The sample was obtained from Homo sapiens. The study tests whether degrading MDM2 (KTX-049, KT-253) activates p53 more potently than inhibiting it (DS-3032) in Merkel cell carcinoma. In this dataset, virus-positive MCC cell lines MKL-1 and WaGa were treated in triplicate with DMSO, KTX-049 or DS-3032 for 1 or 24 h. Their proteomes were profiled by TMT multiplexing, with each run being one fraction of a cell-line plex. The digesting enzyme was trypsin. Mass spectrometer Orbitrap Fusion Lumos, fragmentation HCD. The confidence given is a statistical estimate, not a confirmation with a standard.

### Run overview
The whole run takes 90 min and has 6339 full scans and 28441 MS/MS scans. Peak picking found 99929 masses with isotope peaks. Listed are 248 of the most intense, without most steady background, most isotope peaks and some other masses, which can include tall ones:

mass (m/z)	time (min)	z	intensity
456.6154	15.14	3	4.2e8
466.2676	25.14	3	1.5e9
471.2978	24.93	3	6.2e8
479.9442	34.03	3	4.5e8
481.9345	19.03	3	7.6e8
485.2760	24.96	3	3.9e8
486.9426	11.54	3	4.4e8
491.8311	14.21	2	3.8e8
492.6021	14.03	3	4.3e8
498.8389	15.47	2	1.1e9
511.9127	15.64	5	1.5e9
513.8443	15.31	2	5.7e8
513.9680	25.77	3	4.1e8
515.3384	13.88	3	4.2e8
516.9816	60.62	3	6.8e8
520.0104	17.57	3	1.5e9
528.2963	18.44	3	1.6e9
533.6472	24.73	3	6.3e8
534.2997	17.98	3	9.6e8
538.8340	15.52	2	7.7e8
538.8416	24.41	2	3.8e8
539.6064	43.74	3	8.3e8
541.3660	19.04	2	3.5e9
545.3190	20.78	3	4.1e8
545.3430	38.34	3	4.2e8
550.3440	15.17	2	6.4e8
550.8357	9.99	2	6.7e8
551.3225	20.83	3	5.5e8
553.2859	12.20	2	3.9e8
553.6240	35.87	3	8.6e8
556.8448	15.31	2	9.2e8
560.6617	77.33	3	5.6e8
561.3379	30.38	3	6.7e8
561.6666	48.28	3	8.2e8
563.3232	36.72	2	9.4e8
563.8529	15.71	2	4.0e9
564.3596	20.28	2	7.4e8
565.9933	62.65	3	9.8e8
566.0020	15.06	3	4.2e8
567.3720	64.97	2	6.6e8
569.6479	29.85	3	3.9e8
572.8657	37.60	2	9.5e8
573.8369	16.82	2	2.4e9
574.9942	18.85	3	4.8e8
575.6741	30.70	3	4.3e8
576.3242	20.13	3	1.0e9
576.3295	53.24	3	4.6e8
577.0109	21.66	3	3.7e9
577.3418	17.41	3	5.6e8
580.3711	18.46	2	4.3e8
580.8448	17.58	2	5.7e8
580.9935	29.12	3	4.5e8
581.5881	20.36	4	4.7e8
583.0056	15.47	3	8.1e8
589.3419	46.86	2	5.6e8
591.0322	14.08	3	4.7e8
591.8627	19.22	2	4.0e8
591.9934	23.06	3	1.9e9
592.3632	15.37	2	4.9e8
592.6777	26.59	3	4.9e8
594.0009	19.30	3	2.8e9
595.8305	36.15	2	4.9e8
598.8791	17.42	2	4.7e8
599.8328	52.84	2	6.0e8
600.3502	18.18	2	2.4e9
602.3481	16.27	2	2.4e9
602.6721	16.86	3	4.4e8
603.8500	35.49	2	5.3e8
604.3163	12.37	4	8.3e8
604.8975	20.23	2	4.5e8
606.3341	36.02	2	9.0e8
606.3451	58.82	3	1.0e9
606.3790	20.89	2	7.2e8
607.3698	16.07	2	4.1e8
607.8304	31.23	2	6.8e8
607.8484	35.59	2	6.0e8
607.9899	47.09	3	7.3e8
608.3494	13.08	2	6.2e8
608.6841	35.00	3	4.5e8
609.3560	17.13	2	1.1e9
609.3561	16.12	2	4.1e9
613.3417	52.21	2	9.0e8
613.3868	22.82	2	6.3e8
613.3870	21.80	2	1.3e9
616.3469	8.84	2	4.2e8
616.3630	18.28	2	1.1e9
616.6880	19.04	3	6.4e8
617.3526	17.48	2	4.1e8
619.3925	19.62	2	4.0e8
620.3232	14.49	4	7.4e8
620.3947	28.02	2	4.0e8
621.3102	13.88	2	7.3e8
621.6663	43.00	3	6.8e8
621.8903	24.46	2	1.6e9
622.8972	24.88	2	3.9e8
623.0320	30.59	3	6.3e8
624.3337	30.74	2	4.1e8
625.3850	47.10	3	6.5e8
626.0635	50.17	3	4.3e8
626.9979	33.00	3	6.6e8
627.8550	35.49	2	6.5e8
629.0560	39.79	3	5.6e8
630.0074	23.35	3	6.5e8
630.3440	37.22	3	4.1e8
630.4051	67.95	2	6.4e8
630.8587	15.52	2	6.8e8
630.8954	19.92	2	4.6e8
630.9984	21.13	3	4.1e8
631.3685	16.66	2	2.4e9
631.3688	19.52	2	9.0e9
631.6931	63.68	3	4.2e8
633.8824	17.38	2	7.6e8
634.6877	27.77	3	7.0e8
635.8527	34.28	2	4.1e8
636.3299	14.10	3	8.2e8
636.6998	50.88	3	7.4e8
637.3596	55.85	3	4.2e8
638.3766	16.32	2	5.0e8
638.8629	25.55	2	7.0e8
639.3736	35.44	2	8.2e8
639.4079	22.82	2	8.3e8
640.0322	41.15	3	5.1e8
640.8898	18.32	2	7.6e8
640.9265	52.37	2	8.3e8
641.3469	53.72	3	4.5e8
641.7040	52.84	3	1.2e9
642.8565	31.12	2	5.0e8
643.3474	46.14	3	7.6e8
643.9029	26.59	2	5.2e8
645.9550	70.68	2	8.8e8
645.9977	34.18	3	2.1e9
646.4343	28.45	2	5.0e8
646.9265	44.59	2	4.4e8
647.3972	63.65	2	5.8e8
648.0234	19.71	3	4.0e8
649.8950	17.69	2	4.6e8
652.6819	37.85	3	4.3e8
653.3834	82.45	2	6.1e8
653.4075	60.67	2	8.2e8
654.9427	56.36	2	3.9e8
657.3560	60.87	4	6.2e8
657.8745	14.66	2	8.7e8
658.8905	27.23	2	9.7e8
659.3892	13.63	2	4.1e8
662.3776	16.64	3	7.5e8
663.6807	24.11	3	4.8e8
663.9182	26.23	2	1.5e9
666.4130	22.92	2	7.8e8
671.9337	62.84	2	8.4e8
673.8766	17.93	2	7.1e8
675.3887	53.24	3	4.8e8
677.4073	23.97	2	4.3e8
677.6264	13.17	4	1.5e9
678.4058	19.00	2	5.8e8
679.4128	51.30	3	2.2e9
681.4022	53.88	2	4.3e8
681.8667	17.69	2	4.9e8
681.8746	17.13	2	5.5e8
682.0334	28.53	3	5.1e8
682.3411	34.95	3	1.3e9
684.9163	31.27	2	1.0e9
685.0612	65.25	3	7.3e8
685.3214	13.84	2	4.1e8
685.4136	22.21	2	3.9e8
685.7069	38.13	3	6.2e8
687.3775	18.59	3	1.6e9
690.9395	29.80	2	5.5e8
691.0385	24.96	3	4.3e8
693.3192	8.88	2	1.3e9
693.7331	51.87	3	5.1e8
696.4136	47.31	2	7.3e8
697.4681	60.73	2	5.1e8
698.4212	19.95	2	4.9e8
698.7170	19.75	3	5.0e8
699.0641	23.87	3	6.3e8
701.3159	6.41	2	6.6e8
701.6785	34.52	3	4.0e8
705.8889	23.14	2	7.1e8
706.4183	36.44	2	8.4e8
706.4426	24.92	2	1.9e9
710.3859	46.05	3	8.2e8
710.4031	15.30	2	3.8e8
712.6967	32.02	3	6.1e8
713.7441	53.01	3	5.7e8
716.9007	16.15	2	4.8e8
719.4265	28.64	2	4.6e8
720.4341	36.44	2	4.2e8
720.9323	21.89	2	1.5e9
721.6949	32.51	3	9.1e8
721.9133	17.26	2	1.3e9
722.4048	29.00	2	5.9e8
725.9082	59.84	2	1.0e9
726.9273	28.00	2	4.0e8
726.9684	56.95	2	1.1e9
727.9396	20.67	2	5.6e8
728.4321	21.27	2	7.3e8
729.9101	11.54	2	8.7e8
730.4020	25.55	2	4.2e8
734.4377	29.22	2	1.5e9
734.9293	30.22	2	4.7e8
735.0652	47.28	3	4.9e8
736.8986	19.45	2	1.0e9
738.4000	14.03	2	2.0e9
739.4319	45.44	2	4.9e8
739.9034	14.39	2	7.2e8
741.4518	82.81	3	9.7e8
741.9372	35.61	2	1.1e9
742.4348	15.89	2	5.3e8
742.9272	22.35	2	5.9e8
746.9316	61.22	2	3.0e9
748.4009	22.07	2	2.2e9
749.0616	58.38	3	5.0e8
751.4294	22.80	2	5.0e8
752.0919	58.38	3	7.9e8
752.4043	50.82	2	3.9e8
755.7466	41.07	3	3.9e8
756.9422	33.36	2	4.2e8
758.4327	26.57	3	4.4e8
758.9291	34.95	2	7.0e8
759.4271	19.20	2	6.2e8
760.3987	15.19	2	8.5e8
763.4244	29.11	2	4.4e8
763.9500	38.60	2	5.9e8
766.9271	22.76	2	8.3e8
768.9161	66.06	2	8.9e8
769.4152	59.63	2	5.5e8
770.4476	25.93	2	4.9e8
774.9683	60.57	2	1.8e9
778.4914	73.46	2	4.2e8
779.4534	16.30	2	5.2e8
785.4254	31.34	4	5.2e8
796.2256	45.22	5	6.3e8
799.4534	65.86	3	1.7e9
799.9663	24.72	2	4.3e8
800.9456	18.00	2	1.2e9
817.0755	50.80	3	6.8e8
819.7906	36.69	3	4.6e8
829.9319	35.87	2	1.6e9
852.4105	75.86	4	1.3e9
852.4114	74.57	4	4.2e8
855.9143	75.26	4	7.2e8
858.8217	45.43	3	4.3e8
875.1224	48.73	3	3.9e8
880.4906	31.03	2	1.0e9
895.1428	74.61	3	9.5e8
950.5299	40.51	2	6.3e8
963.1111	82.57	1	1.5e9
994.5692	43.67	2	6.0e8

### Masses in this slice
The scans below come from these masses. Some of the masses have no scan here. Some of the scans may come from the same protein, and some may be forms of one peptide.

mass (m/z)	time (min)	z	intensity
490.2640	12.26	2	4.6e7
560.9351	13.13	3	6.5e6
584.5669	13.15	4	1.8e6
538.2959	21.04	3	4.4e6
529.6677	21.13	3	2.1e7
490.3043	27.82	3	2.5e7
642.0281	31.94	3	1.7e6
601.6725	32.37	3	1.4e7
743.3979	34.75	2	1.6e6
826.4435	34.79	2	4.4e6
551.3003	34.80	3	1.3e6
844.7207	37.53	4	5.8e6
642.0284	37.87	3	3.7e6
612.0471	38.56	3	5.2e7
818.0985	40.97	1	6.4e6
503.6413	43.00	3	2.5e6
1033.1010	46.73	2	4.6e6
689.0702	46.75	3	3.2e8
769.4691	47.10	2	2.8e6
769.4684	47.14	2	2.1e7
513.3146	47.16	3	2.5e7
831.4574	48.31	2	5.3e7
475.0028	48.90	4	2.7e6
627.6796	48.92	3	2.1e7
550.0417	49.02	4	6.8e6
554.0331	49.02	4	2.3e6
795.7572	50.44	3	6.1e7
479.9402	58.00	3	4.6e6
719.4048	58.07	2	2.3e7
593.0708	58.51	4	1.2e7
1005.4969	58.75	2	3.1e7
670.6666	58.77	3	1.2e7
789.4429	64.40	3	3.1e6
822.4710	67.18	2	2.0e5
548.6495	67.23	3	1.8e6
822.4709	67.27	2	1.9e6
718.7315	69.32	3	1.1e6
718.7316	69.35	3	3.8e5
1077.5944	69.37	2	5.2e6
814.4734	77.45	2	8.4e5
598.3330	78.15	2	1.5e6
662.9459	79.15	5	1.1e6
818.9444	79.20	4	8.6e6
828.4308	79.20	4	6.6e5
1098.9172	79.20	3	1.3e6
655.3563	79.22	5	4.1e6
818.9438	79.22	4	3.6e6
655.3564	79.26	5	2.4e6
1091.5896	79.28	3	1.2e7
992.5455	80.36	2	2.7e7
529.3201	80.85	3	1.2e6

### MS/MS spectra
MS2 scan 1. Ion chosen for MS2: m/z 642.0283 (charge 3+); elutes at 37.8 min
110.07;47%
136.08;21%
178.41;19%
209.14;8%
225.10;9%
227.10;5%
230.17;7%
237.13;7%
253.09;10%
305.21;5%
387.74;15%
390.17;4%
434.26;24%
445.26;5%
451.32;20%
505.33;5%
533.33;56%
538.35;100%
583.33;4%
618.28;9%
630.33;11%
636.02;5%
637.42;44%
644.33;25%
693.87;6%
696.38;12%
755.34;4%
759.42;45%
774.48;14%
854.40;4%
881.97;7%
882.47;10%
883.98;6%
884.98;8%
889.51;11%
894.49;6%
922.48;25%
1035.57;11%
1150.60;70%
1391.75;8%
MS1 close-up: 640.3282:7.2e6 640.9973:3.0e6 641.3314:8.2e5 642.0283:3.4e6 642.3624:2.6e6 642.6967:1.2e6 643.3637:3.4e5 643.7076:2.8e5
Rank 1: (tmtpro)-EVPEYLN(deam)HVSK(tmtpro)
Confidence: 99%
Explained peaks:
451.32  y1
538.35  y2
637.42  y3
774.48  y4
387.74  y4^2+
889.51  y5
445.26  y5^2+
583.33  y7^2+
1391.75  y9
696.38  y9^2+
434.26  b1
533.33  b2
759.42  b4
922.48  b5
1035.57  b6
1150.60  b7
644.33  b8^2+
693.87  b9^2+
505.33  a2
894.49  a5
636.02  precursor-18^3+
209.14  internal HV-28
225.10  internal N(deam)H-28
227.10  internal PE
237.13  internal HV
253.09  internal N(deam)H
390.17  internal PEY
618.28  internal PEYLN(deam)
755.34  internal PEYLN(deam)H
110.07  imm(H)
136.08  imm(Y)
305.21  intact tag

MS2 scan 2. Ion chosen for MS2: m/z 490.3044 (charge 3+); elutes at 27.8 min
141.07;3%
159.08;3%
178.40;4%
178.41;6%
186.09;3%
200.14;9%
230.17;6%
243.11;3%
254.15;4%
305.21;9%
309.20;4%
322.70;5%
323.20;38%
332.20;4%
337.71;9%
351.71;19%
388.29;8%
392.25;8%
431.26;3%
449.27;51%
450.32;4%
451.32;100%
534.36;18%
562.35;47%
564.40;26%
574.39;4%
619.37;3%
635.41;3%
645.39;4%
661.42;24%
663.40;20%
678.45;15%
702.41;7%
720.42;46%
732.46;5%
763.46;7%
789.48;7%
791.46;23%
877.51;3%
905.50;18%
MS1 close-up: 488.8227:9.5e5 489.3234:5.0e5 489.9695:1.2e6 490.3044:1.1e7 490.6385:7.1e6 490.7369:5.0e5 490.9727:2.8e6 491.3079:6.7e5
Rank 1: (tmtpro)-SGLTGANIK(tmtpro)
Confidence: 50%
Alternative assignments: (tmtpro)-SGLTGANLK(tmtpro) (50%)
The sequence fits with Ile and with Leu.
Explained peaks, taking the likeliest candidate:
451.32  y1
564.40  y2
678.45  y3
392.25  b1
449.27  b2
562.35  b3
663.40  b4
720.42  b5
791.46  b6
905.50  b7
661.42  y3-17
732.46  y4-17
789.48  y5-17
431.26  b2-18
645.39  b4-18
702.41  b5-18
534.36  a3
635.41  a4
763.46  a6
877.51  a7
141.07  internal TG-18
159.08  internal TG
186.09  internal AN
243.11  internal GAN
305.21  intact tag

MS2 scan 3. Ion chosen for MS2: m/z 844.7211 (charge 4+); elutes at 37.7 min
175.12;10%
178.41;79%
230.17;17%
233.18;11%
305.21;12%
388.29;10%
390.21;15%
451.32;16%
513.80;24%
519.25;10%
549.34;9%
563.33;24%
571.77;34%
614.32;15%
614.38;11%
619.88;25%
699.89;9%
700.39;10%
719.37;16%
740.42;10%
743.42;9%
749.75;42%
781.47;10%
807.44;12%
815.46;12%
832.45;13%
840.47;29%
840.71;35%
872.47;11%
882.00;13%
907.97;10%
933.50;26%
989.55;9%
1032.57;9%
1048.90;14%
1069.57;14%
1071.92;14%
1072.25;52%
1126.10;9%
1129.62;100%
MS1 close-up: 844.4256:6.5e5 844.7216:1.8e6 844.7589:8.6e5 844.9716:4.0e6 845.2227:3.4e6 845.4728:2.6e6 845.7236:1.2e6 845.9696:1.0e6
Rank 1: (tmtpro)-K(tmtpro)C(cam)EVLC(cam)SQSNK(tmtpro)PVTLTVEQSR
Confidence: 99%
Explained peaks:
175.12  y1
390.21  y3
519.25  y4
719.37  y6
832.45  y7
933.50  y8
1032.57  y9
1129.62  y10
781.47  y11^2+
882.00  y13^2+
989.55  y15^2+
1069.57  y16^2+
1126.10  y17^2+
513.80  b3^2+
563.33  b4^2+
619.88  b5^2+
699.89  b6^2+
807.44  b8^2+
907.97  b10^2+
749.75  b11^3+
840.47  precursor-17^4+
305.21  intact tag
700.39  b6^2+ iso1
840.71  precursor-17^4+ iso1

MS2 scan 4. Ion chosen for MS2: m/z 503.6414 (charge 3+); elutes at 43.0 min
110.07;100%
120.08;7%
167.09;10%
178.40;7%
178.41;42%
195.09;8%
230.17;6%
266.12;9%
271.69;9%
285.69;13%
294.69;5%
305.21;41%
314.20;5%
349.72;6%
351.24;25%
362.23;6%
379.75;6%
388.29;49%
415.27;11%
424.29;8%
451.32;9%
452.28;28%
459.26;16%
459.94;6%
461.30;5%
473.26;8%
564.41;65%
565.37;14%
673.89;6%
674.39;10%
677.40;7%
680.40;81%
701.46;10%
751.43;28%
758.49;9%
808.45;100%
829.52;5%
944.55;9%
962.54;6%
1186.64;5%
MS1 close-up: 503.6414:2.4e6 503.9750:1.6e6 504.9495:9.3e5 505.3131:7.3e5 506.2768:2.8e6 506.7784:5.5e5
Rank 1: (tmtpro)-FVEIGAHK(tmtpro)
Confidence: 65%
Alternative assignments: (tmtpro)-FIQDHLK(tmtpro) (15%); anything else (20%)
The fragments do not clearly separate these candidates.
Explained peaks, taking the likeliest candidate:
451.32  y1
294.69  y2^2+
829.52  y5
415.27  y5^2+
452.28  b1
680.40  b3
424.29  a1
266.12  internal GAH
110.07  imm(H)
120.08  imm(F)
305.21  intact tag

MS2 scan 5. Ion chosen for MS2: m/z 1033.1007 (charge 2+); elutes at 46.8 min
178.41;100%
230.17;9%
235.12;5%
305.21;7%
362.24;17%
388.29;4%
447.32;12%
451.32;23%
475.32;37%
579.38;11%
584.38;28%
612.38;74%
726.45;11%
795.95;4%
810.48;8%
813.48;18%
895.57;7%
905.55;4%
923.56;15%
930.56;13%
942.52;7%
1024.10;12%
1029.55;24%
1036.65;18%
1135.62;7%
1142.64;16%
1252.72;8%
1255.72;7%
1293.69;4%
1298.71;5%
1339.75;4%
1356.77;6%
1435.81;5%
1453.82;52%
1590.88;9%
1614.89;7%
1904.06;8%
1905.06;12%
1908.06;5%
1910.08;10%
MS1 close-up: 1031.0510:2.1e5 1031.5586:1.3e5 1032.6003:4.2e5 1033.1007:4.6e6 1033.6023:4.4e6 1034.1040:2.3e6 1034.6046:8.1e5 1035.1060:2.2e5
Rank 1: (tmtpro)-GIHPTIISESFQK(tmtpro)
Confidence: 99%
Explained peaks:
451.32  y1
579.38  y2
726.45  y3
813.48  y4
942.52  y5
1029.55  y6
1142.64  y7
1255.72  y8
1356.77  y9
1453.82  y10
1590.88  y11
795.95  y11^2+
362.24  b1
475.32  b2
612.38  b3
810.48  b5
923.56  b6
1036.65  b7
1252.72  b9
1339.75  b10
1614.89  b12
1435.81  y10-18
905.55  b6-18
447.32  a2
584.38  a3
895.57  a6
1024.10  precursor-18^2+
235.12  internal HP
305.21  intact tag

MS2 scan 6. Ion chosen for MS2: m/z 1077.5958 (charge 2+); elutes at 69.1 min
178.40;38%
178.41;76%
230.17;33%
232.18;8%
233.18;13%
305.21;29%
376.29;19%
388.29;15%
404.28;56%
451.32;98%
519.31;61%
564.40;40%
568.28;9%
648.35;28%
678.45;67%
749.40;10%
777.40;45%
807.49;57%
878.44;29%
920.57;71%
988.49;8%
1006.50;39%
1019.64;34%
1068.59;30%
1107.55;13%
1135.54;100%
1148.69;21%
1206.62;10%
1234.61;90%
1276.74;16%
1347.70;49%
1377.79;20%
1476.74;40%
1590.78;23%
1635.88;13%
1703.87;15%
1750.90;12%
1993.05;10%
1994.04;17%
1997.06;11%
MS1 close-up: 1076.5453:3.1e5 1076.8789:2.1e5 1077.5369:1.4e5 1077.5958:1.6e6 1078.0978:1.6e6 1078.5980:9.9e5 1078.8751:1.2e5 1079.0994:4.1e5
Rank 1: (tmtpro)-VDEETQEVLENLK(tmtpro)
Confidence: 99%
Explained peaks:
451.32  y1
564.40  y2
678.45  y3
807.49  y4
920.57  y5
1019.64  y6
1148.69  y7
1276.74  y8
1377.79  y9
1635.88  y11
1750.90  y12
404.28  b1
519.31  b2
648.35  b3
777.40  b4
878.44  b5
1006.50  b6
1135.54  b7
1234.61  b8
1347.70  b9
1476.74  b10
1590.78  b11
1703.87  b12
988.49  b6-18
376.29  a1
749.40  a4
1107.55  a7
1206.62  a8
1068.59  precursor-18^2+
305.21  intact tag

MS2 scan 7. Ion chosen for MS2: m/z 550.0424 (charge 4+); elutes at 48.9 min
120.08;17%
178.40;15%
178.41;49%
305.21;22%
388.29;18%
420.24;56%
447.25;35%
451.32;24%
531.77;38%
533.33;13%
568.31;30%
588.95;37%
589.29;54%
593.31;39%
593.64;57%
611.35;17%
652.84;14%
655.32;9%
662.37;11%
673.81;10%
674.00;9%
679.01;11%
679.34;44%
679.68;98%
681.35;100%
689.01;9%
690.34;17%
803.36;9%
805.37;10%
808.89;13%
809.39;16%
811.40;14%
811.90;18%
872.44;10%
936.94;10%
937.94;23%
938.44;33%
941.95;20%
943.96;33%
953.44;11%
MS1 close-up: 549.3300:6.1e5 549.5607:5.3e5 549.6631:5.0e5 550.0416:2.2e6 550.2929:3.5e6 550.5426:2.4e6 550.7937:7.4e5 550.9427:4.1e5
Rank 1: no peptide assigned

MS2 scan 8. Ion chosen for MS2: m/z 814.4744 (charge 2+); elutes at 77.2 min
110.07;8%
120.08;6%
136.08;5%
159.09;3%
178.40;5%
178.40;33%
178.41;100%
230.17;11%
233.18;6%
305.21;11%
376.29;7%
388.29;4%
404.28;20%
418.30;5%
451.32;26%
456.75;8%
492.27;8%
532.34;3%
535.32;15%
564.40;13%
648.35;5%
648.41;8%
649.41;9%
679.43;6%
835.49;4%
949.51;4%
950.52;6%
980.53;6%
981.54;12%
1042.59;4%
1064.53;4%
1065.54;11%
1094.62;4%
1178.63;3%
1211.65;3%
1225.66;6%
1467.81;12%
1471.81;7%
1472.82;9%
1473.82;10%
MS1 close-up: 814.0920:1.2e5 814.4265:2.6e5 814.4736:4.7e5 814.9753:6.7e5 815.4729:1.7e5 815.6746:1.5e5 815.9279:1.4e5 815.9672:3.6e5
Rank 1: (tmtpro)-VMIWDDLK(tmtpro)
Confidence: 99%
Explained peaks:
451.32  y1
564.40  y2
679.43  y3
980.53  y5
404.28  b1
535.32  b2
648.41  b3
949.51  b5
1064.53  b6
376.29  a1
159.09  imm(W)
305.21  intact tag

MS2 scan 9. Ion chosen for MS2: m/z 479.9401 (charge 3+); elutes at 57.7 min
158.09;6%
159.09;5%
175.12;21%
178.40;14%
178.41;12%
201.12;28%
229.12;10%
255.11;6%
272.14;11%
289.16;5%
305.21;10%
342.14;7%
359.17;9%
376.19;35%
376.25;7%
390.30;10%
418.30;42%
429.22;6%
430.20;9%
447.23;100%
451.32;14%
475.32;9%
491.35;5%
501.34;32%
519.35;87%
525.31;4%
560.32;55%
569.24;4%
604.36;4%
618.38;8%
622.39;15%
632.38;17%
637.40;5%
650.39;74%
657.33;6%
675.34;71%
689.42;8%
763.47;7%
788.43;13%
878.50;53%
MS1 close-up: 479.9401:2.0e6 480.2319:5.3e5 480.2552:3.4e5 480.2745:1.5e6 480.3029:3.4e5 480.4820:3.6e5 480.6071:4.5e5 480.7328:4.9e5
Rank 1: (tmtpro)-LTMLDIASNR
Confidence: 99%
Explained peaks:
175.12  y1
289.16  y2
376.19  y3
447.23  y4
560.32  y5
675.34  y6
788.43  y7
418.30  b1
519.35  b2
650.39  b3
763.47  b4
878.50  b5
158.09  y1-17
272.14  y2-17
359.17  y3-17
429.22  y4-18
430.20  y4-17
657.33  y6-18
501.34  b2-18
632.38  b3-18
390.30  a1
491.35  a2
622.39  a3
201.12  internal LD-28
229.12  internal LD
305.21  intact tag

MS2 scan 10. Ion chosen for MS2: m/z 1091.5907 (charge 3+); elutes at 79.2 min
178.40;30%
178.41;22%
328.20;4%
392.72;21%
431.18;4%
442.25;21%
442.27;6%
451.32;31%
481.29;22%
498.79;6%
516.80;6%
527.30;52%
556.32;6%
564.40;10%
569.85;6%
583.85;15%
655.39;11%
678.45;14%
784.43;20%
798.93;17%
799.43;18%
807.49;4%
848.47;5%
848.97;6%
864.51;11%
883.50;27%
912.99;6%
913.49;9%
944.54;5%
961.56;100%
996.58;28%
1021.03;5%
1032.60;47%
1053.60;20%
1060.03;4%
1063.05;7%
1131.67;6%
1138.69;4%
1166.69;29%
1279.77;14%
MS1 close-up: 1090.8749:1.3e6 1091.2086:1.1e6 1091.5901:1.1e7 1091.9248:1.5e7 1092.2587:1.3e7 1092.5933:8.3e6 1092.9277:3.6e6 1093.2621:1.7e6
Rank 1: (tmtpro)-HNVEVLGILSDDVETDTVAPGENLK(tmtpro)
Confidence: 99%
Explained peaks:
451.32  y1
564.40  y2
678.45  y3
807.49  y4
864.51  y5
961.56  y6
481.29  y6^2+
1032.60  y7
516.80  y7^2+
1131.67  y8
442.27  b1
556.32  b2
655.39  b3
328.20  b3^2+
784.43  b4
392.72  b4^2+
883.50  b5
442.25  b5^2+
996.58  b6
498.79  b6^2+
1053.60  b7
527.30  b7^2+
1166.69  b8
583.85  b8^2+
1279.77  b9
798.93  b12^2+
848.47  b13^2+
912.99  b14^2+
1021.03  b16^2+
944.54  y6-17
1063.05  b17-17^2+
1138.69  a8
431.18  internal LSDD
799.43  b12^2+ iso1
848.97  b13^2+ iso1
913.49  b14^2+ iso1

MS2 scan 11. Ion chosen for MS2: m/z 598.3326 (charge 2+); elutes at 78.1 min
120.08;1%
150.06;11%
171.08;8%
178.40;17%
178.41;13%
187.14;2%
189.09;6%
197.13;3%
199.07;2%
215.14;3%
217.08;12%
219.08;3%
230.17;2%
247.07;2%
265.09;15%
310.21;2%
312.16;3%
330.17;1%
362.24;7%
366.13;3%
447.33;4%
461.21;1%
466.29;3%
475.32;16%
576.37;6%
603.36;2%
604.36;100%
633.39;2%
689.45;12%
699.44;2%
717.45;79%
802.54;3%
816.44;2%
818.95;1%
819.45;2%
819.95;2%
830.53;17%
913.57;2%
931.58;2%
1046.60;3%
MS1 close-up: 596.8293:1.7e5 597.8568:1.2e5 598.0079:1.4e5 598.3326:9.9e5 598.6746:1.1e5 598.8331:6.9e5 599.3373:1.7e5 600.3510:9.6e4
Rank 1: (tmtpro)-GIEILTDM
Confidence: 99%
Explained peaks:
150.06  y1
265.09  y2
366.13  y3
362.24  b1
475.32  b2
604.36  b3
717.45  b4
830.53  b5
931.58  b6
1046.60  b7
247.07  y2-18
461.21  y4-18
699.44  b4-18
913.57  b6-18
447.33  a2
576.37  a3
689.45  a4
802.54  a5
187.14  internal LT-28
189.09  internal TD-28
197.13  internal LT-18
199.07  internal TD-18
215.14  internal LT
217.08  internal TD
312.16  internal LTD-18
330.17  internal LTD

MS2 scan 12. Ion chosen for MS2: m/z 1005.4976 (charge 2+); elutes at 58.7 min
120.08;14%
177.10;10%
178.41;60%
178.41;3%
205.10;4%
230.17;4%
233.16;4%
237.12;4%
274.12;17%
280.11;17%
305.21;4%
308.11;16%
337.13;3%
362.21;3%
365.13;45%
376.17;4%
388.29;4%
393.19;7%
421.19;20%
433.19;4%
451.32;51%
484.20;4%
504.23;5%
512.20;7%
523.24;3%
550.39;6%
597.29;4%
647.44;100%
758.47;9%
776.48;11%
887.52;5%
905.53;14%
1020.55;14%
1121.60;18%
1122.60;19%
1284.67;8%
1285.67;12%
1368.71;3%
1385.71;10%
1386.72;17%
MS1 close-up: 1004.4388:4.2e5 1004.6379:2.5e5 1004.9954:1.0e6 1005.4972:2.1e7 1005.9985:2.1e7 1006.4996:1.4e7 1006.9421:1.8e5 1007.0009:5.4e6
Rank 1: GFC(cam)FITYTDEEPVK(tmtpro)
Confidence: 99%
Explained peaks:
451.32  y1
550.39  y2
647.44  y3
776.48  y4
905.53  y5
1020.55  y6
1121.60  y7
1284.67  y8
1385.71  y9
205.10  b2
365.13  b3
512.20  b4
758.47  y4-18
887.52  y5-18
177.10  a2
337.13  a3
484.20  a4
280.11  internal FC(cam)-28
308.11  internal FC(cam)
362.21  internal FIT
421.19  internal C(cam)FI
120.08  imm(F)
305.21  intact tag
1122.60  y7 iso1
1285.67  y8 iso1
1386.72  y9 iso1

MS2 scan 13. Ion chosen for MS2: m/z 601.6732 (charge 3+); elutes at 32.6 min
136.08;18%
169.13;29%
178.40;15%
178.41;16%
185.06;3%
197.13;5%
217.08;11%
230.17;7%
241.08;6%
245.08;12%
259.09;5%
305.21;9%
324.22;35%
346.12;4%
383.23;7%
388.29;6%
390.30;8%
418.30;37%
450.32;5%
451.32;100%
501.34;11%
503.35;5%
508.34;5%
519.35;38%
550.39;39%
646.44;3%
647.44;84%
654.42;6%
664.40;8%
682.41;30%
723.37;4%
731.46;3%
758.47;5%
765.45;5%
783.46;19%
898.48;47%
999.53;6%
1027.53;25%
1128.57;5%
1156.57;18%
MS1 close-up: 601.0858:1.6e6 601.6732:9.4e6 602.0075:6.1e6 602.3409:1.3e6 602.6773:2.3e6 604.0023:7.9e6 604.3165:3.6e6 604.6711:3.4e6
Compared with scan 12, this peptide measures about 206.98 Da lighter. Shared peaks include scan 12's y1, y2 and y3.
Rank 1: (tmtpro)-ITYTDEEPVK(tmtpro)
Confidence: 99%
Explained peaks:
451.32  y1
550.39  y2
647.44  y3
324.22  y3^2+
418.30  b1
519.35  b2
682.41  b3
783.46  b4
898.48  b5
1027.53  b6
1156.57  b7
758.47  y4-18
501.34  b2-18
664.40  b3-18
765.45  b4-18
390.30  a1
654.42  a3
999.53  a6
1128.57  a7
169.13  internal PV-28
197.13  internal PV
217.08  internal TD
241.08  internal EE-18
245.08  internal DE
259.09  internal EE
346.12  internal TDE
136.08  imm(Y)
305.21  intact tag

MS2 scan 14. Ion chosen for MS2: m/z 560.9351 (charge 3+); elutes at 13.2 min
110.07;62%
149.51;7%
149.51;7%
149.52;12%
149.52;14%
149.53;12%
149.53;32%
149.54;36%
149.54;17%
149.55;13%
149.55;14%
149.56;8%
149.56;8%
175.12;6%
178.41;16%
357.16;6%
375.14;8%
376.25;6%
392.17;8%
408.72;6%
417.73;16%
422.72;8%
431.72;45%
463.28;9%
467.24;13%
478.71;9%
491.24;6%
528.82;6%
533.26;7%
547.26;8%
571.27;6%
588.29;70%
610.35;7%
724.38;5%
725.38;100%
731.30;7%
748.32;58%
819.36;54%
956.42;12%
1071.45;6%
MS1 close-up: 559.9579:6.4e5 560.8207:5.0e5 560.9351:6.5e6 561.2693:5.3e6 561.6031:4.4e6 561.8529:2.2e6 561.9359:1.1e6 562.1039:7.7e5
Rank 1: (tmtpro)-ASFDHAC(cam)PVC(cam)GR
Confidence: 99%
Explained peaks:
175.12  y1
392.17  y3
491.24  y4
588.29  y5
748.32  y6
819.36  y7
956.42  y8
478.71  y8^2+
1071.45  y9
376.25  b1
463.28  b2
610.35  b3
725.38  b4
431.72  b5^2+
467.24  b6^2+
547.26  b7^2+
375.14  y3-17
571.27  y5-17
731.30  y6-17
422.72  b5-18^2+
357.16  internal C(cam)PV
110.07  imm(H)

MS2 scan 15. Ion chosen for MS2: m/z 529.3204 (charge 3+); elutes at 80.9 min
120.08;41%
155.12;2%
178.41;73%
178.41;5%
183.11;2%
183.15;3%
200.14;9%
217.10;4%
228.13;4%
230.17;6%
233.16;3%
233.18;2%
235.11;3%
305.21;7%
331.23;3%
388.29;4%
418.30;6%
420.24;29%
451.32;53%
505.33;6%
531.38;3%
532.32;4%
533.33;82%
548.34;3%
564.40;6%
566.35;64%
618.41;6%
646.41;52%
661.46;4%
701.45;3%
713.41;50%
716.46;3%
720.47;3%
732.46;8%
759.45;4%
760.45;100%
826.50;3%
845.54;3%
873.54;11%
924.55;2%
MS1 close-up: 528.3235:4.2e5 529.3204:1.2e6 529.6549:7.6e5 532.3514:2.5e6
Rank 1: (tmtpro)-DLINIFDK(tmtpro)
Confidence: 99%
Explained peaks:
451.32  y1
566.35  y2
713.41  y3
826.50  y4
420.24  b1
533.33  b2
646.41  b3
760.45  b4
873.54  b5
548.34  y2-18
505.33  a2
618.41  a3
732.46  a4
845.54  a5
200.14  internal IN-28
228.13  internal IN
120.08  imm(F)
305.21  intact tag

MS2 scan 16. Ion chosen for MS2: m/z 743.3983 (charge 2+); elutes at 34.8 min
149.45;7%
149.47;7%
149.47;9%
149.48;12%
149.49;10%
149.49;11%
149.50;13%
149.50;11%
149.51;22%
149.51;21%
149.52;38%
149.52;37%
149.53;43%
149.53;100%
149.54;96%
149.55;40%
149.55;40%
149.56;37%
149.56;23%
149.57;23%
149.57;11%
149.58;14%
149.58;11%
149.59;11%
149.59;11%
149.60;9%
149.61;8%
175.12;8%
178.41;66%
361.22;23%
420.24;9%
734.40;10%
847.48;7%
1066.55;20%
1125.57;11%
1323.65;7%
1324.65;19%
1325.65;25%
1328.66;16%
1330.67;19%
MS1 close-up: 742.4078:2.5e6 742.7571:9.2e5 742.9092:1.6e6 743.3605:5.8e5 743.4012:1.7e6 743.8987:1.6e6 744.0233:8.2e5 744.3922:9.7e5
Rank 1: (tmtpro)-DINSLYDVSR
Confidence: 90%
Explained peaks:
175.12  y1
361.22  y3
1066.55  y9
420.24  b1
734.40  b4
847.48  b5
1125.57  b7

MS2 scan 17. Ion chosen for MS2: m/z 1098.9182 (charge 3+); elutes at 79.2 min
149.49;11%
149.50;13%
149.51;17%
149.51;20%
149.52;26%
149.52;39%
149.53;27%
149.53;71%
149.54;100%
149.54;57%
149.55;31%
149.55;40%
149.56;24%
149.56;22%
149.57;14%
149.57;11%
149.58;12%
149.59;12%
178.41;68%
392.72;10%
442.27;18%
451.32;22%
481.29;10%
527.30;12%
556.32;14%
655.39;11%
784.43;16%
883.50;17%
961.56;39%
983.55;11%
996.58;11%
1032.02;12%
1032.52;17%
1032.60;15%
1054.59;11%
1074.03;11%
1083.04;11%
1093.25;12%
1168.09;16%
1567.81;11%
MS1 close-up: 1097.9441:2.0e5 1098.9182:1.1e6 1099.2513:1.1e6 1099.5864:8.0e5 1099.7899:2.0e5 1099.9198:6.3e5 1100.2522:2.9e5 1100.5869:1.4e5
Rank 1: (tmtpro)-HNVEVLGILSDDVETDTVAPGENLK(tmtpro), carrying a sodium ion in place of a proton (+21.982 Da) at an undetermined site
Confidence: 40%
Alternative assignments: anything else (60%)
Explained peaks:
451.32  y1
961.56  y6
481.29  y6^2+
1032.60  y7
442.27  b1
556.32  b2
655.39  b3
784.43  b4
392.72  b4^2+
883.50  b5
996.58  b6
527.30  b7^2+
1032.02  b16^2+
1074.03  b17-17^2+
1093.25  precursor-17^3+
1032.52  b16^2+ iso1

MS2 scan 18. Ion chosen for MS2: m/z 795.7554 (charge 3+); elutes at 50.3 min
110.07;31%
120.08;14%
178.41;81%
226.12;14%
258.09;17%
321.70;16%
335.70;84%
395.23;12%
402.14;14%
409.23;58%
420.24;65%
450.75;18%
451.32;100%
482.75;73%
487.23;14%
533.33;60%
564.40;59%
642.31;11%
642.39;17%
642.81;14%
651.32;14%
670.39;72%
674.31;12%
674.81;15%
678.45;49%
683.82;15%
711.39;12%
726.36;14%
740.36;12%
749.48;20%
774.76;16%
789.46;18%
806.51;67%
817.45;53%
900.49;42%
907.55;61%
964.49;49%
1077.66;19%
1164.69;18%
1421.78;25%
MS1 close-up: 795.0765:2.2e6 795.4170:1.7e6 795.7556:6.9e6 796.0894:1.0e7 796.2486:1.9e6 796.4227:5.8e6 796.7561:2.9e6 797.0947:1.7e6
Rank 1: (tmtpro)-DIHFM(ox)PC(cam)SGLTGANLK(tmtpro)
Confidence: 60%
Alternative assignments: (tmtpro)-DIHFM(ox)PC(cam)SGLTGANIK(tmtpro) (40%)
The sequence fits with Ile and with Leu.
Explained peaks, taking the likeliest candidate:
451.32  y1
564.40  y2
678.45  y3
749.48  y4
806.51  y5
907.55  y6
1077.66  y8
1164.69  y9
1421.78  y11
711.39  y11^2+
420.24  b1
533.33  b2
670.39  b3
335.70  b3^2+
817.45  b4
409.23  b4^2+
964.49  b5
482.75  b5^2+
900.49  b5-64
674.31  b9-18^2+
642.39  a3
789.46  a4
258.09  internal PC(cam)
402.14  internal PC(cam)SG
110.07  imm(H)
120.08  imm(F)
674.81  b9-18^2+ iso1

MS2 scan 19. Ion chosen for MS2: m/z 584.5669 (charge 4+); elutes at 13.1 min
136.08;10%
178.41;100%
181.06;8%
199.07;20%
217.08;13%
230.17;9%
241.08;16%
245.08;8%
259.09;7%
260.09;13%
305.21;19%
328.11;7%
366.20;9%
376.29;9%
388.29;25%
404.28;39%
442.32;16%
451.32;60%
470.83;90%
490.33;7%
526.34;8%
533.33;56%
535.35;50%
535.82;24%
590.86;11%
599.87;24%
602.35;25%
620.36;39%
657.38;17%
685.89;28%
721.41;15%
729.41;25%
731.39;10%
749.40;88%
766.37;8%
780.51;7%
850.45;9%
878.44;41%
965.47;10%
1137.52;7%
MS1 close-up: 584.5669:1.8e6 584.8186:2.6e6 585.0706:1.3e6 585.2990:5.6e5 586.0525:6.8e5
Rank 1: (tmtpro)-VESEESGDEEGK(tmtpro)K(tmtpro)
Confidence: 99%
Explained peaks:
451.32  y1
442.32  y2^2+
470.83  y3^2+
535.35  y4^2+
599.87  y5^2+
657.38  y6^2+
685.89  y7^2+
729.41  y8^2+
404.28  b1
533.33  b2
620.36  b3
749.40  b4
878.44  b5
965.47  b6
1137.52  b8
526.34  y4-18^2+
590.86  y5-18^2+
602.35  b3-18
731.39  b4-18
376.29  a1
721.41  a4
850.45  a5
199.07  internal ES-18
217.08  internal ES
241.08  internal EE-18
245.08  internal DE
259.09  internal EE
260.09  internal SGD
490.33  internal GK(tmtpro)
305.21  intact tag

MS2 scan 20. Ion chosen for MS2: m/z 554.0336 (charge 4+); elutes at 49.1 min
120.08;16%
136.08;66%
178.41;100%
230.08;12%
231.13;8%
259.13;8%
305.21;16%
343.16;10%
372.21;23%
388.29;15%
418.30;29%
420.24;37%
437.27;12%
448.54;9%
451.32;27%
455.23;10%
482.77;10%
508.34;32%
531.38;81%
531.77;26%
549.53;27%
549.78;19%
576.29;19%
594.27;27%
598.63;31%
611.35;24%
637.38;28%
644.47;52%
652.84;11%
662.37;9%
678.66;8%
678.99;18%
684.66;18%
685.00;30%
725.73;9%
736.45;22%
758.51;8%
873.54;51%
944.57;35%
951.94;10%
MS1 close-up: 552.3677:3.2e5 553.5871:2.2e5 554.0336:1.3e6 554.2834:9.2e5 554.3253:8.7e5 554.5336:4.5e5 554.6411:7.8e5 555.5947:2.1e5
Rank 1: unidentified

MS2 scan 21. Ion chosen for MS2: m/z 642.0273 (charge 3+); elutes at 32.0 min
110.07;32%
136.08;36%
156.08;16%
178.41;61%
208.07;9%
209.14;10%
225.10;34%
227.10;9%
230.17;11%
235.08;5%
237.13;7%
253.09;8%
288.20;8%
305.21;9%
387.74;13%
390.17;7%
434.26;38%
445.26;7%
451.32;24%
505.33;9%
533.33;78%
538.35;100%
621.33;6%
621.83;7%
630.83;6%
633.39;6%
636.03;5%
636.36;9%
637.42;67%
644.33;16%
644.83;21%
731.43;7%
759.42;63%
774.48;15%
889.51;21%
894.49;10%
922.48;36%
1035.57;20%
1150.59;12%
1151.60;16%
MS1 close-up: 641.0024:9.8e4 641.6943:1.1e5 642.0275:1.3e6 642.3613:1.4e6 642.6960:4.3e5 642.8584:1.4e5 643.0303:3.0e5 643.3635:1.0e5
The same precursor as scan 1, but 6 min earlier. Recurring here: scan 1's b8^2+, y1, y2, y3, y4, y4^2+, y5 and y5^2+.
Rank 1: (tmtpro)-EVPEYLN(deam)HVSK(tmtpro)
Confidence: 99%
Explained peaks:
451.32  y1
538.35  y2
637.42  y3
774.48  y4
387.74  y4^2+
889.51  y5
445.26  y5^2+
434.26  b1
533.33  b2
759.42  b4
922.48  b5
1035.57  b6
1150.59  b7
644.33  b8^2+
505.33  a2
731.43  a4
894.49  a5
636.03  precursor-18^3+
209.14  internal HV-28
225.10  internal N(deam)H-28
227.10  internal PE
237.13  internal HV
253.09  internal N(deam)H
390.17  internal PEY
110.07  imm(H)
136.08  imm(Y)
305.21  intact tag
636.36  precursor-18^3+ iso1
644.83  b8^2+ iso1
1151.60  b7 iso1

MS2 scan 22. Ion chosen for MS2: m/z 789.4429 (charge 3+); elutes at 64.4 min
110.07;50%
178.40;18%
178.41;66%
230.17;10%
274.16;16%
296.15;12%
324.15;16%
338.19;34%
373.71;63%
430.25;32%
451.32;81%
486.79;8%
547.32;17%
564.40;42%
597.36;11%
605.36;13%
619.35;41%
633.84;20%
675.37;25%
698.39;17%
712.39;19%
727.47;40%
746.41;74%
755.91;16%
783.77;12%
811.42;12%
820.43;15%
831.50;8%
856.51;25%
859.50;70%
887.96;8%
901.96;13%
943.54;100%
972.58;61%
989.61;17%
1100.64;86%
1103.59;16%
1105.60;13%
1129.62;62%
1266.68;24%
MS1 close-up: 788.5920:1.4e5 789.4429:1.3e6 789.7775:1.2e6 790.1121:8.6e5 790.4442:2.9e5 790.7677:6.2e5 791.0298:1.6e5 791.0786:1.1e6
Rank 1: (tmtpro)-GGQQALLQHWSEYIK(tmtpro)
Confidence: 99%
Explained peaks:
451.32  y1
564.40  y2
727.47  y3
856.51  y4
943.54  y5
1129.62  y6
1266.68  y7
633.84  y7^2+
547.32  b3
675.37  b4
746.41  b5
859.50  b6
972.58  b7
1100.64  b8
619.35  b9^2+
712.39  b10^2+
755.91  b11^2+
820.43  b12^2+
901.96  b13^2+
811.42  b12-18^2+
831.50  a6
783.77  precursor-17^3+
296.15  internal HW-28
324.15  internal HW
110.07  imm(H)

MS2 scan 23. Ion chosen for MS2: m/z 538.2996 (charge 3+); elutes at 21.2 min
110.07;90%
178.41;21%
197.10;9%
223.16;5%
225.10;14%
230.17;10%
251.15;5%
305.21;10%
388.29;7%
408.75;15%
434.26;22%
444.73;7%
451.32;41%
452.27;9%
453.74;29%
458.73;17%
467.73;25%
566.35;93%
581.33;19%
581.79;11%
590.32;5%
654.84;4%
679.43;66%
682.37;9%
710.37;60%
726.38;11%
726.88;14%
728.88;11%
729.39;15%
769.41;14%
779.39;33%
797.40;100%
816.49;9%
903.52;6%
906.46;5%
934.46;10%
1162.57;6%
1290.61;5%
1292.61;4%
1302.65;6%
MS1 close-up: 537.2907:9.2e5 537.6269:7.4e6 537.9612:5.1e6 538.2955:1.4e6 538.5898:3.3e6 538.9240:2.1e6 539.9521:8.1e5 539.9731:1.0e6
Rank 1: (tmtpro)-EFESHLDK(tmtpro)
Confidence: 99%
Explained peaks:
451.32  y1
566.35  y2
679.43  y3
816.49  y4
408.75  y4^2+
903.52  y5
452.27  y5^2+
590.32  y7^2+
434.26  b1
581.33  b2
710.37  b3
797.40  b4
934.46  b5
467.73  b5^2+
1162.57  b7
581.79  b7^2+
779.39  b4-18
458.73  b5-18^2+
682.37  a3
769.41  a4
906.46  a5
197.10  internal SH-28
223.16  internal HL-28
225.10  internal SH
251.15  internal HL
110.07  imm(H)
305.21  intact tag

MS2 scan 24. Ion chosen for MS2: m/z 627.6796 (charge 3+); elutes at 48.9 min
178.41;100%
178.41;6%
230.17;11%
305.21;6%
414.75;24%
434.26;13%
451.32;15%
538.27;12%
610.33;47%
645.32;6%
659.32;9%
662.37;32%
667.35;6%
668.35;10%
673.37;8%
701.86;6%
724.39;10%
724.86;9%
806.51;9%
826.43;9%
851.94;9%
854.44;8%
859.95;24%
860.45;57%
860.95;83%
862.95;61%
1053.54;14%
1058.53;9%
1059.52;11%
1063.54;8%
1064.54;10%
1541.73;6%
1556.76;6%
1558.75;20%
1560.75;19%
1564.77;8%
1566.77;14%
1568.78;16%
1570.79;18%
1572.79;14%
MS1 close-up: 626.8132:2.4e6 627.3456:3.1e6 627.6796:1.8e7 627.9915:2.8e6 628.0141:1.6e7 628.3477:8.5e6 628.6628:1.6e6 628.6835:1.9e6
Rank 1: (tmtpro)-ELDLYDNQIK(tmtpro) with a sodium ion in place of a proton (+21.982 Da); the site is not settled
Confidence: 40%
Alternative assignments: anything else (60%)
Explained peaks:
451.32  y1
806.51  y4
610.33  y7^2+
724.39  y9^2+
434.26  b1
662.37  b3
305.21  intact tag

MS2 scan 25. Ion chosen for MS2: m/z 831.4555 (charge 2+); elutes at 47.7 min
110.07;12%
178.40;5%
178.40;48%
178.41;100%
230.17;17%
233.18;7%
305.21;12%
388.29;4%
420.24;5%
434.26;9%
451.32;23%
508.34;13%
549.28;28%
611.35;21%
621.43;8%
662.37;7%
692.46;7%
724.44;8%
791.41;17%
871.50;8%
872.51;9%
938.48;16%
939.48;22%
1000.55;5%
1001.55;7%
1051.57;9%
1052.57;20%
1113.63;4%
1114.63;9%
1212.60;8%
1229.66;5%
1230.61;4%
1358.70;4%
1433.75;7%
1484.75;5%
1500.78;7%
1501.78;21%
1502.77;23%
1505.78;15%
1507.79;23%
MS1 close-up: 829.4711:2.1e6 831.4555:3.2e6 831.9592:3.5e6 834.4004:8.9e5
Rank 1: (tmtpro)-EDIEFIC(cam)K(tmtpro)
Confidence: 99%
Explained peaks:
451.32  y1
611.35  y2
724.44  y3
871.50  y4
1000.55  y5
1113.63  y6
434.26  b1
549.28  b2
662.37  b3
791.41  b4
938.48  b5
1051.57  b6
305.21  intact tag

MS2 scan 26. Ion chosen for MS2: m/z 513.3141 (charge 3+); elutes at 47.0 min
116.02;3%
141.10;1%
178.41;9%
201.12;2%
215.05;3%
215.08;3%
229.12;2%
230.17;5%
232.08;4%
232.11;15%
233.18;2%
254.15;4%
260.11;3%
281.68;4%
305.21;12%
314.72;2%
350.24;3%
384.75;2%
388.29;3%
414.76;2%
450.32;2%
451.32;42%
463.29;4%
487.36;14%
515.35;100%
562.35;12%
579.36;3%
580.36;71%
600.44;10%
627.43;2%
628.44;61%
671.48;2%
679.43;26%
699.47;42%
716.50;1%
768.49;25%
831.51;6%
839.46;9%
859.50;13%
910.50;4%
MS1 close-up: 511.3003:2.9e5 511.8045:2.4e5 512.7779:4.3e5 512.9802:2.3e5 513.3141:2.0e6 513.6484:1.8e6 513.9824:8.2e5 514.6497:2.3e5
Rank 1: (tmtpro)-PLIAC(cam)VEK(tmtpro)
Confidence: 99%
Explained peaks:
451.32  y1
580.36  y2
679.43  y3
839.46  y4
910.50  y5
515.35  b2
628.44  b3
699.47  b4
859.50  b5
562.35  y2-18
281.68  y2-18^2+
487.36  a2
600.44  a3
671.48  a4
831.51  a5
201.12  internal VE-28
229.12  internal VE
232.08  internal AC(cam)
232.11  internal C(cam)V-28
260.11  internal C(cam)V
305.21  intact tag

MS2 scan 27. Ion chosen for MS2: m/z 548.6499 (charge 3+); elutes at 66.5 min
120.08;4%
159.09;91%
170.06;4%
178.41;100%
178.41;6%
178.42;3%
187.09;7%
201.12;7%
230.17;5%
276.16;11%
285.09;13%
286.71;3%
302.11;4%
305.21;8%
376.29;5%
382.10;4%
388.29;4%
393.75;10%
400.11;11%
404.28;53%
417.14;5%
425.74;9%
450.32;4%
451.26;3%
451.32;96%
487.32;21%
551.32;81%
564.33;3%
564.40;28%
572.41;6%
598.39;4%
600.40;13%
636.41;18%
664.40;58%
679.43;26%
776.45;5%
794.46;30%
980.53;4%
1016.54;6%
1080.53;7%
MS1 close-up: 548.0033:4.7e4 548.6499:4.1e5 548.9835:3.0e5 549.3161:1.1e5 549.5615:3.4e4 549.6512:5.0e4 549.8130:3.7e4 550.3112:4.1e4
Relative to scan 8, this peptide measures about 15.99 Da heavier. The peaks in common include that scan's b1, y1, y2, y3 and y5. Moved by the same mass: scan 8's b2 to 551.32, b3 to 664.40, b6 to 1080.53.
Rank 1: (tmtpro)-VM(ox)IWDDLK(tmtpro)
Confidence: 99%
Explained peaks:
451.32  y1
564.40  y2
679.43  y3
794.46  y4
980.53  y5
404.28  b1
551.32  b2
664.40  b3
1080.53  b6
776.45  y4-18
487.32  b2-64
600.40  b3-64
1016.54  b6-64
376.29  a1
636.41  a3
302.11  internal WD
417.14  internal WDD
159.09  imm(W)
305.21  intact tag

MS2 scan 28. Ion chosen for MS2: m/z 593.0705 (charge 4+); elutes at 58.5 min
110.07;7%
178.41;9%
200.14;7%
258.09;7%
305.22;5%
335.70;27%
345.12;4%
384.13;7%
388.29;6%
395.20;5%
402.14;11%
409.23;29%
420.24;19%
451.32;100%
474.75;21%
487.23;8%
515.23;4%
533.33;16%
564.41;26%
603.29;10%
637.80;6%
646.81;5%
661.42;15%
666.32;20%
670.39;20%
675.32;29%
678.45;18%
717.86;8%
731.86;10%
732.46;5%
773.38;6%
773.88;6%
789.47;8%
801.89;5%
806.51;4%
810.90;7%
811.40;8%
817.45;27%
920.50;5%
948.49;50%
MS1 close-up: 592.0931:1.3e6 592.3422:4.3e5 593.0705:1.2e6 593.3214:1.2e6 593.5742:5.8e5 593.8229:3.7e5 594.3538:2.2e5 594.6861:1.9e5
Rank 1: (tmtpro)-DIHFMPC(cam)SGLTGANLK(tmtpro)
Confidence: 60%
Alternative assignments: (tmtpro)-DIHFMPC(cam)SGLTGANIK(tmtpro) (40%)
The sequence fits with Ile and with Leu.
Explained peaks, taking the likeliest candidate:
451.32  y1
564.41  y2
678.45  y3
806.51  y5
420.24  b1
533.33  b2
670.39  b3
335.70  b3^2+
817.45  b4
409.23  b4^2+
948.49  b5
474.75  b5^2+
603.29  b7^2+
646.81  b8^2+
675.32  b9^2+
731.86  b10^2+
810.90  b12^2+
661.42  y3-17
732.46  y4-17
789.47  y5-17
637.80  b8-18^2+
666.32  b9-18^2+
773.38  b11-18^2+
801.89  b12-18^2+
920.50  a5
258.09  internal PC(cam)
345.12  internal PC(cam)S
402.14  internal PC(cam)SG
515.23  internal PC(cam)SGL
110.07  imm(H)
305.22  intact tag
773.88  b11-18^2+ iso1
811.40  b12^2+ iso1

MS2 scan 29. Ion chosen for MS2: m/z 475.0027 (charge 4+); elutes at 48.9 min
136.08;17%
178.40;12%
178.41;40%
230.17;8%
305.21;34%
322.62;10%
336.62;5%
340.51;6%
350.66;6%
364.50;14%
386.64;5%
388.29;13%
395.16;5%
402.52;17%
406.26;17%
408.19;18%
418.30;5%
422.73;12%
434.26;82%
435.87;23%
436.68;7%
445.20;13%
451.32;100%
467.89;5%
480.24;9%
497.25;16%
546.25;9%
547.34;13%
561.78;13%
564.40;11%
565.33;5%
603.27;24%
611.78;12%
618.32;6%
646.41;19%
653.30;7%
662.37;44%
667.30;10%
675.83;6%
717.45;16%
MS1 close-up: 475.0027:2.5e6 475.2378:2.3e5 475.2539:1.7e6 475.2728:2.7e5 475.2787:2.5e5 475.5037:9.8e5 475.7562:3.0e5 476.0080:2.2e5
Rank 1: (tmtpro)-ELDLYDNQIK(tmtpro) and a calcium ion in place of two protons (+37.947 Da), position not fixed by the fragments
Confidence: 90%
Explained peaks:
451.32  y1
564.40  y2
480.24  y5^2+
561.78  y6^2+
618.32  y7^2+
675.83  y8^2+
434.26  b1
547.34  b2
662.37  b3
406.26  a1
136.08  imm(Y)
305.21  intact tag

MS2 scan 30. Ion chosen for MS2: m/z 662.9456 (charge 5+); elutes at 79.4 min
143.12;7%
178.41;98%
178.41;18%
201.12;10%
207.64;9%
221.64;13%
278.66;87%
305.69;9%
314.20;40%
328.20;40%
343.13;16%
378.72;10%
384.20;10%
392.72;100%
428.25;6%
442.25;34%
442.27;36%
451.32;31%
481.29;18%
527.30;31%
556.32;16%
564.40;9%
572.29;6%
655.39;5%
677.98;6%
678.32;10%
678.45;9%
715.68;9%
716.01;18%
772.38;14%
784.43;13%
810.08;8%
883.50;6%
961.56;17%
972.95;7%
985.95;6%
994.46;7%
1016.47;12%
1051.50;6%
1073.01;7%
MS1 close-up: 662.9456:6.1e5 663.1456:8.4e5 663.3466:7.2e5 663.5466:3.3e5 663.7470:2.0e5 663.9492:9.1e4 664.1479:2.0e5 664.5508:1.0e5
Against scan 10, the neutral mass is about 37.94 Da heavier. Recurring here: that scan's b5, b5^2+, b7^2+, y1, y2, y3, y6 and y6^2+.
Rank 1: (tmtpro)-HNVEVLGILSDDVETDTVAPGENLK(tmtpro) plus a calcium ion in place of two protons (+37.947 Da), site not determined
Confidence: 90%
Explained peaks:
451.32  y1
564.40  y2
678.45  y3
961.56  y6
481.29  y6^2+
972.95  y15^2+
1016.47  y16^2+
1073.01  y17^2+
442.27  b1
221.64  b1^2+
556.32  b2
278.66  b2^2+
655.39  b3
328.20  b3^2+
784.43  b4
392.72  b4^2+
883.50  b5
442.25  b5^2+
527.30  b7^2+
384.20  b4-17^2+
201.12  internal LS

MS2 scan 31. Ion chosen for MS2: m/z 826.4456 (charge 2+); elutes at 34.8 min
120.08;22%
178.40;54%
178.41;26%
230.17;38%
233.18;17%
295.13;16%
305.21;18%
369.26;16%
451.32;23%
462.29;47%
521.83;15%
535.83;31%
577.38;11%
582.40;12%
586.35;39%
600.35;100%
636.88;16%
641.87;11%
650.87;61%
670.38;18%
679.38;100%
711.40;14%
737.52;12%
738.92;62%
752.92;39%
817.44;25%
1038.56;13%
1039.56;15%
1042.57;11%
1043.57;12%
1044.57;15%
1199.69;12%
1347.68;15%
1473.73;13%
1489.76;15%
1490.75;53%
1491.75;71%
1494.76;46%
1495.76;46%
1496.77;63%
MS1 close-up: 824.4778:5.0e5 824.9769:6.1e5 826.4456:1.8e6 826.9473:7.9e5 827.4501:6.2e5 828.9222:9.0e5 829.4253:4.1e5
Rank 1: (tmtpro)-K(tmtpro)GEFETGFE
Confidence: 99%
Explained peaks:
295.13  y2
737.52  b1
535.83  b4^2+
1199.69  b5
600.35  b5^2+
650.87  b6^2+
679.38  b7^2+
752.92  b8^2+
641.87  b6-18^2+
670.38  b7-18^2+
817.44  precursor-18^2+
120.08  imm(F)
305.21  intact tag

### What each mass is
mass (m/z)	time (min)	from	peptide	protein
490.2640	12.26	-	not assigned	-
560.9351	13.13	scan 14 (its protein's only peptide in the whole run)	(tmtpro)-ASFDHAC(cam)PVC(cam)GR	ZNF219 (rests on one peptide)
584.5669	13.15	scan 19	(tmtpro)-VESEESGDEEGK(tmtpro)K(tmtpro)	PPP1R7
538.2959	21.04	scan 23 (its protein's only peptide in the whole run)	(tmtpro)-EFESHLDK(tmtpro)	SMYD2 (rests on one peptide)
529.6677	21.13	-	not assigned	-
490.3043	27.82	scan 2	(tmtpro)-SGLTGANIK(tmtpro) (I or L uncertain)	GSPT1 (or a close relative)
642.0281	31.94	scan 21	(tmtpro)-EVPEYLN(deam)HVSK(tmtpro)	CUL4A
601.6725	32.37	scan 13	(tmtpro)-ITYTDEEPVK(tmtpro)	HNRNPDL
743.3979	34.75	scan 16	(tmtpro)-DINSLYDVSR	PLCG2
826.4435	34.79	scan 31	(tmtpro)-K(tmtpro)GEFETGFE	GSPT1 (or a close relative)
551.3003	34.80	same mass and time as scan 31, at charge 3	(tmtpro)-K(tmtpro)GEFETGFE	GSPT1 (or a close relative)
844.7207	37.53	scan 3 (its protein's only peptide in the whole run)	(tmtpro)-K(tmtpro)C(cam)EVLC(cam)SQSNK(tmtpro)PVTLTVEQSR	TM9SF4 (rests on one peptide)
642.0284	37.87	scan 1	(tmtpro)-EVPEYLN(deam)HVSK(tmtpro)	CUL4A
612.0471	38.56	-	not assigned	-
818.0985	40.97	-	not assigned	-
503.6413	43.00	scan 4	(tmtpro)-FVEIGAHK(tmtpro) (uncertain)	PLCG2, if the peptide is right
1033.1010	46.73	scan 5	(tmtpro)-GIHPTIISESFQK(tmtpro)	CCT4
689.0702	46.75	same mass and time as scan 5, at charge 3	(tmtpro)-GIHPTIISESFQK(tmtpro)	CCT4
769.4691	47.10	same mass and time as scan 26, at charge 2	(tmtpro)-PLIAC(cam)VEK(tmtpro)	CUL4A
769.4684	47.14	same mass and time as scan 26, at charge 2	(tmtpro)-PLIAC(cam)VEK(tmtpro)	CUL4A
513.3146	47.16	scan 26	(tmtpro)-PLIAC(cam)VEK(tmtpro)	CUL4A
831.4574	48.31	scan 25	(tmtpro)-EDIEFIC(cam)K(tmtpro)	CCT4
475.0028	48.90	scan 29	(tmtpro)-ELDLYDNQIK(tmtpro) with a calcium ion in place of two protons (+37.947 Da); the site is not settled	PPP1R7
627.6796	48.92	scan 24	(tmtpro)-ELDLYDNQIK(tmtpro) with a sodium ion in place of a proton (+21.982 Da) (unlocalised) (only a guess)	PPP1R7, if the peptide is right
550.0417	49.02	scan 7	not assigned	-
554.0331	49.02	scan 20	not assigned	-
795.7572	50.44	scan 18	(tmtpro)-DIHFM(ox)PC(cam)SGLTGANLK(tmtpro) (I or L uncertain)	GSPT1 (or a close relative)
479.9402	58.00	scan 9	(tmtpro)-LTMLDIASNR	PPP1R7
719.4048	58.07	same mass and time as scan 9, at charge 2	(tmtpro)-LTMLDIASNR	PPP1R7
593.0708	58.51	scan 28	(tmtpro)-DIHFMPC(cam)SGLTGANLK(tmtpro) (I or L uncertain)	GSPT1 (or a close relative)
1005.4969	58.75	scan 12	GFC(cam)FITYTDEEPVK(tmtpro)	HNRNPDL
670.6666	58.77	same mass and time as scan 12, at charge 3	GFC(cam)FITYTDEEPVK(tmtpro)	HNRNPDL
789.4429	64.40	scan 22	(tmtpro)-GGQQALLQHWSEYIK(tmtpro)	CUL4A
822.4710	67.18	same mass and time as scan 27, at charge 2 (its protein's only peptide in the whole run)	(tmtpro)-VM(ox)IWDDLK(tmtpro)	WDR45B (rests on one peptide)
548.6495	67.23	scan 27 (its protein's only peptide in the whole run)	(tmtpro)-VM(ox)IWDDLK(tmtpro)	WDR45B (rests on one peptide)
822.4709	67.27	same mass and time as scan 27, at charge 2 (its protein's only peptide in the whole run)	(tmtpro)-VM(ox)IWDDLK(tmtpro)	WDR45B (rests on one peptide)
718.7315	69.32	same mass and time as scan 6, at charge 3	(tmtpro)-VDEETQEVLENLK(tmtpro)	SDF4
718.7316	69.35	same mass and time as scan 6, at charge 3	(tmtpro)-VDEETQEVLENLK(tmtpro)	SDF4
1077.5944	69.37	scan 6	(tmtpro)-VDEETQEVLENLK(tmtpro)	SDF4
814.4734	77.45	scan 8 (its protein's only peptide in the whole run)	(tmtpro)-VMIWDDLK(tmtpro)	WDR45B (rests on one peptide)
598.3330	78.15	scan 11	(tmtpro)-GIEILTDM	CCT4
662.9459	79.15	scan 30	(tmtpro)-HNVEVLGILSDDVETDTVAPGENLK(tmtpro) with a calcium ion in place of two protons (+37.947 Da); the site is not settled	GSPT1
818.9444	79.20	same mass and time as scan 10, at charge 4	(tmtpro)-HNVEVLGILSDDVETDTVAPGENLK(tmtpro)	GSPT1
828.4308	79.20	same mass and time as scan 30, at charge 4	(tmtpro)-HNVEVLGILSDDVETDTVAPGENLK(tmtpro) with a calcium ion in place of two protons (+37.947 Da); the site is not settled	GSPT1
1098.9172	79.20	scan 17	(tmtpro)-HNVEVLGILSDDVETDTVAPGENLK(tmtpro) plus a sodium ion in place of a proton (+21.982 Da), site not determined (only a guess)	GSPT1, if the peptide is right
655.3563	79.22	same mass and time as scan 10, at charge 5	(tmtpro)-HNVEVLGILSDDVETDTVAPGENLK(tmtpro)	GSPT1
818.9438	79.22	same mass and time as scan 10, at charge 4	(tmtpro)-HNVEVLGILSDDVETDTVAPGENLK(tmtpro)	GSPT1
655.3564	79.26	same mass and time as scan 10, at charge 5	(tmtpro)-HNVEVLGILSDDVETDTVAPGENLK(tmtpro)	GSPT1
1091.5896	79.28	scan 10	(tmtpro)-HNVEVLGILSDDVETDTVAPGENLK(tmtpro)	GSPT1
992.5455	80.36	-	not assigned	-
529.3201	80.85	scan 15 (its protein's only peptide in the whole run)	(tmtpro)-DLINIFDK(tmtpro)	RRN3 (rests on one peptide)

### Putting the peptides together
- Scans 1, 21, 22 and 26: 3 peptides of Cullin-4A (CUL4A, Q13619). These scans cover residues 255-265, 285-292 and 331-345 of its 759 residues.
- Scans 2, 10, 18, 28, 30 and 31: 4 peptides of Eukaryotic peptide chain release factor GTP-binding subunit ERF3A (GSPT1, P15170). These scans cover residues 187-195, 255-270 and 339-363 of its 499 residues. 3 of the peptides could also come from a close relative. Scan 17 may belong here too.
- Scans 5, 11 and 25: 3 peptides of T-complex protein 1 subunit delta (CCT4, P50991). These scans cover residues 127-139, 144-151 and 331-338 of its 539 residues.
- Scans 9, 19 and 29: 3 peptides of Protein phosphatase 1 regulatory subunit 7 (PPP1R7, Q15435). These scans cover residues 22-34, 124-133 and 276-285 of its 360 residues. Scan 24 may belong here too.
- Scans 12 and 13: 2 peptides of Heterogeneous nuclear ribonucleoprotein D-like (HNRNPDL, O14979). These scans cover residues 275-288 of its 420 residues.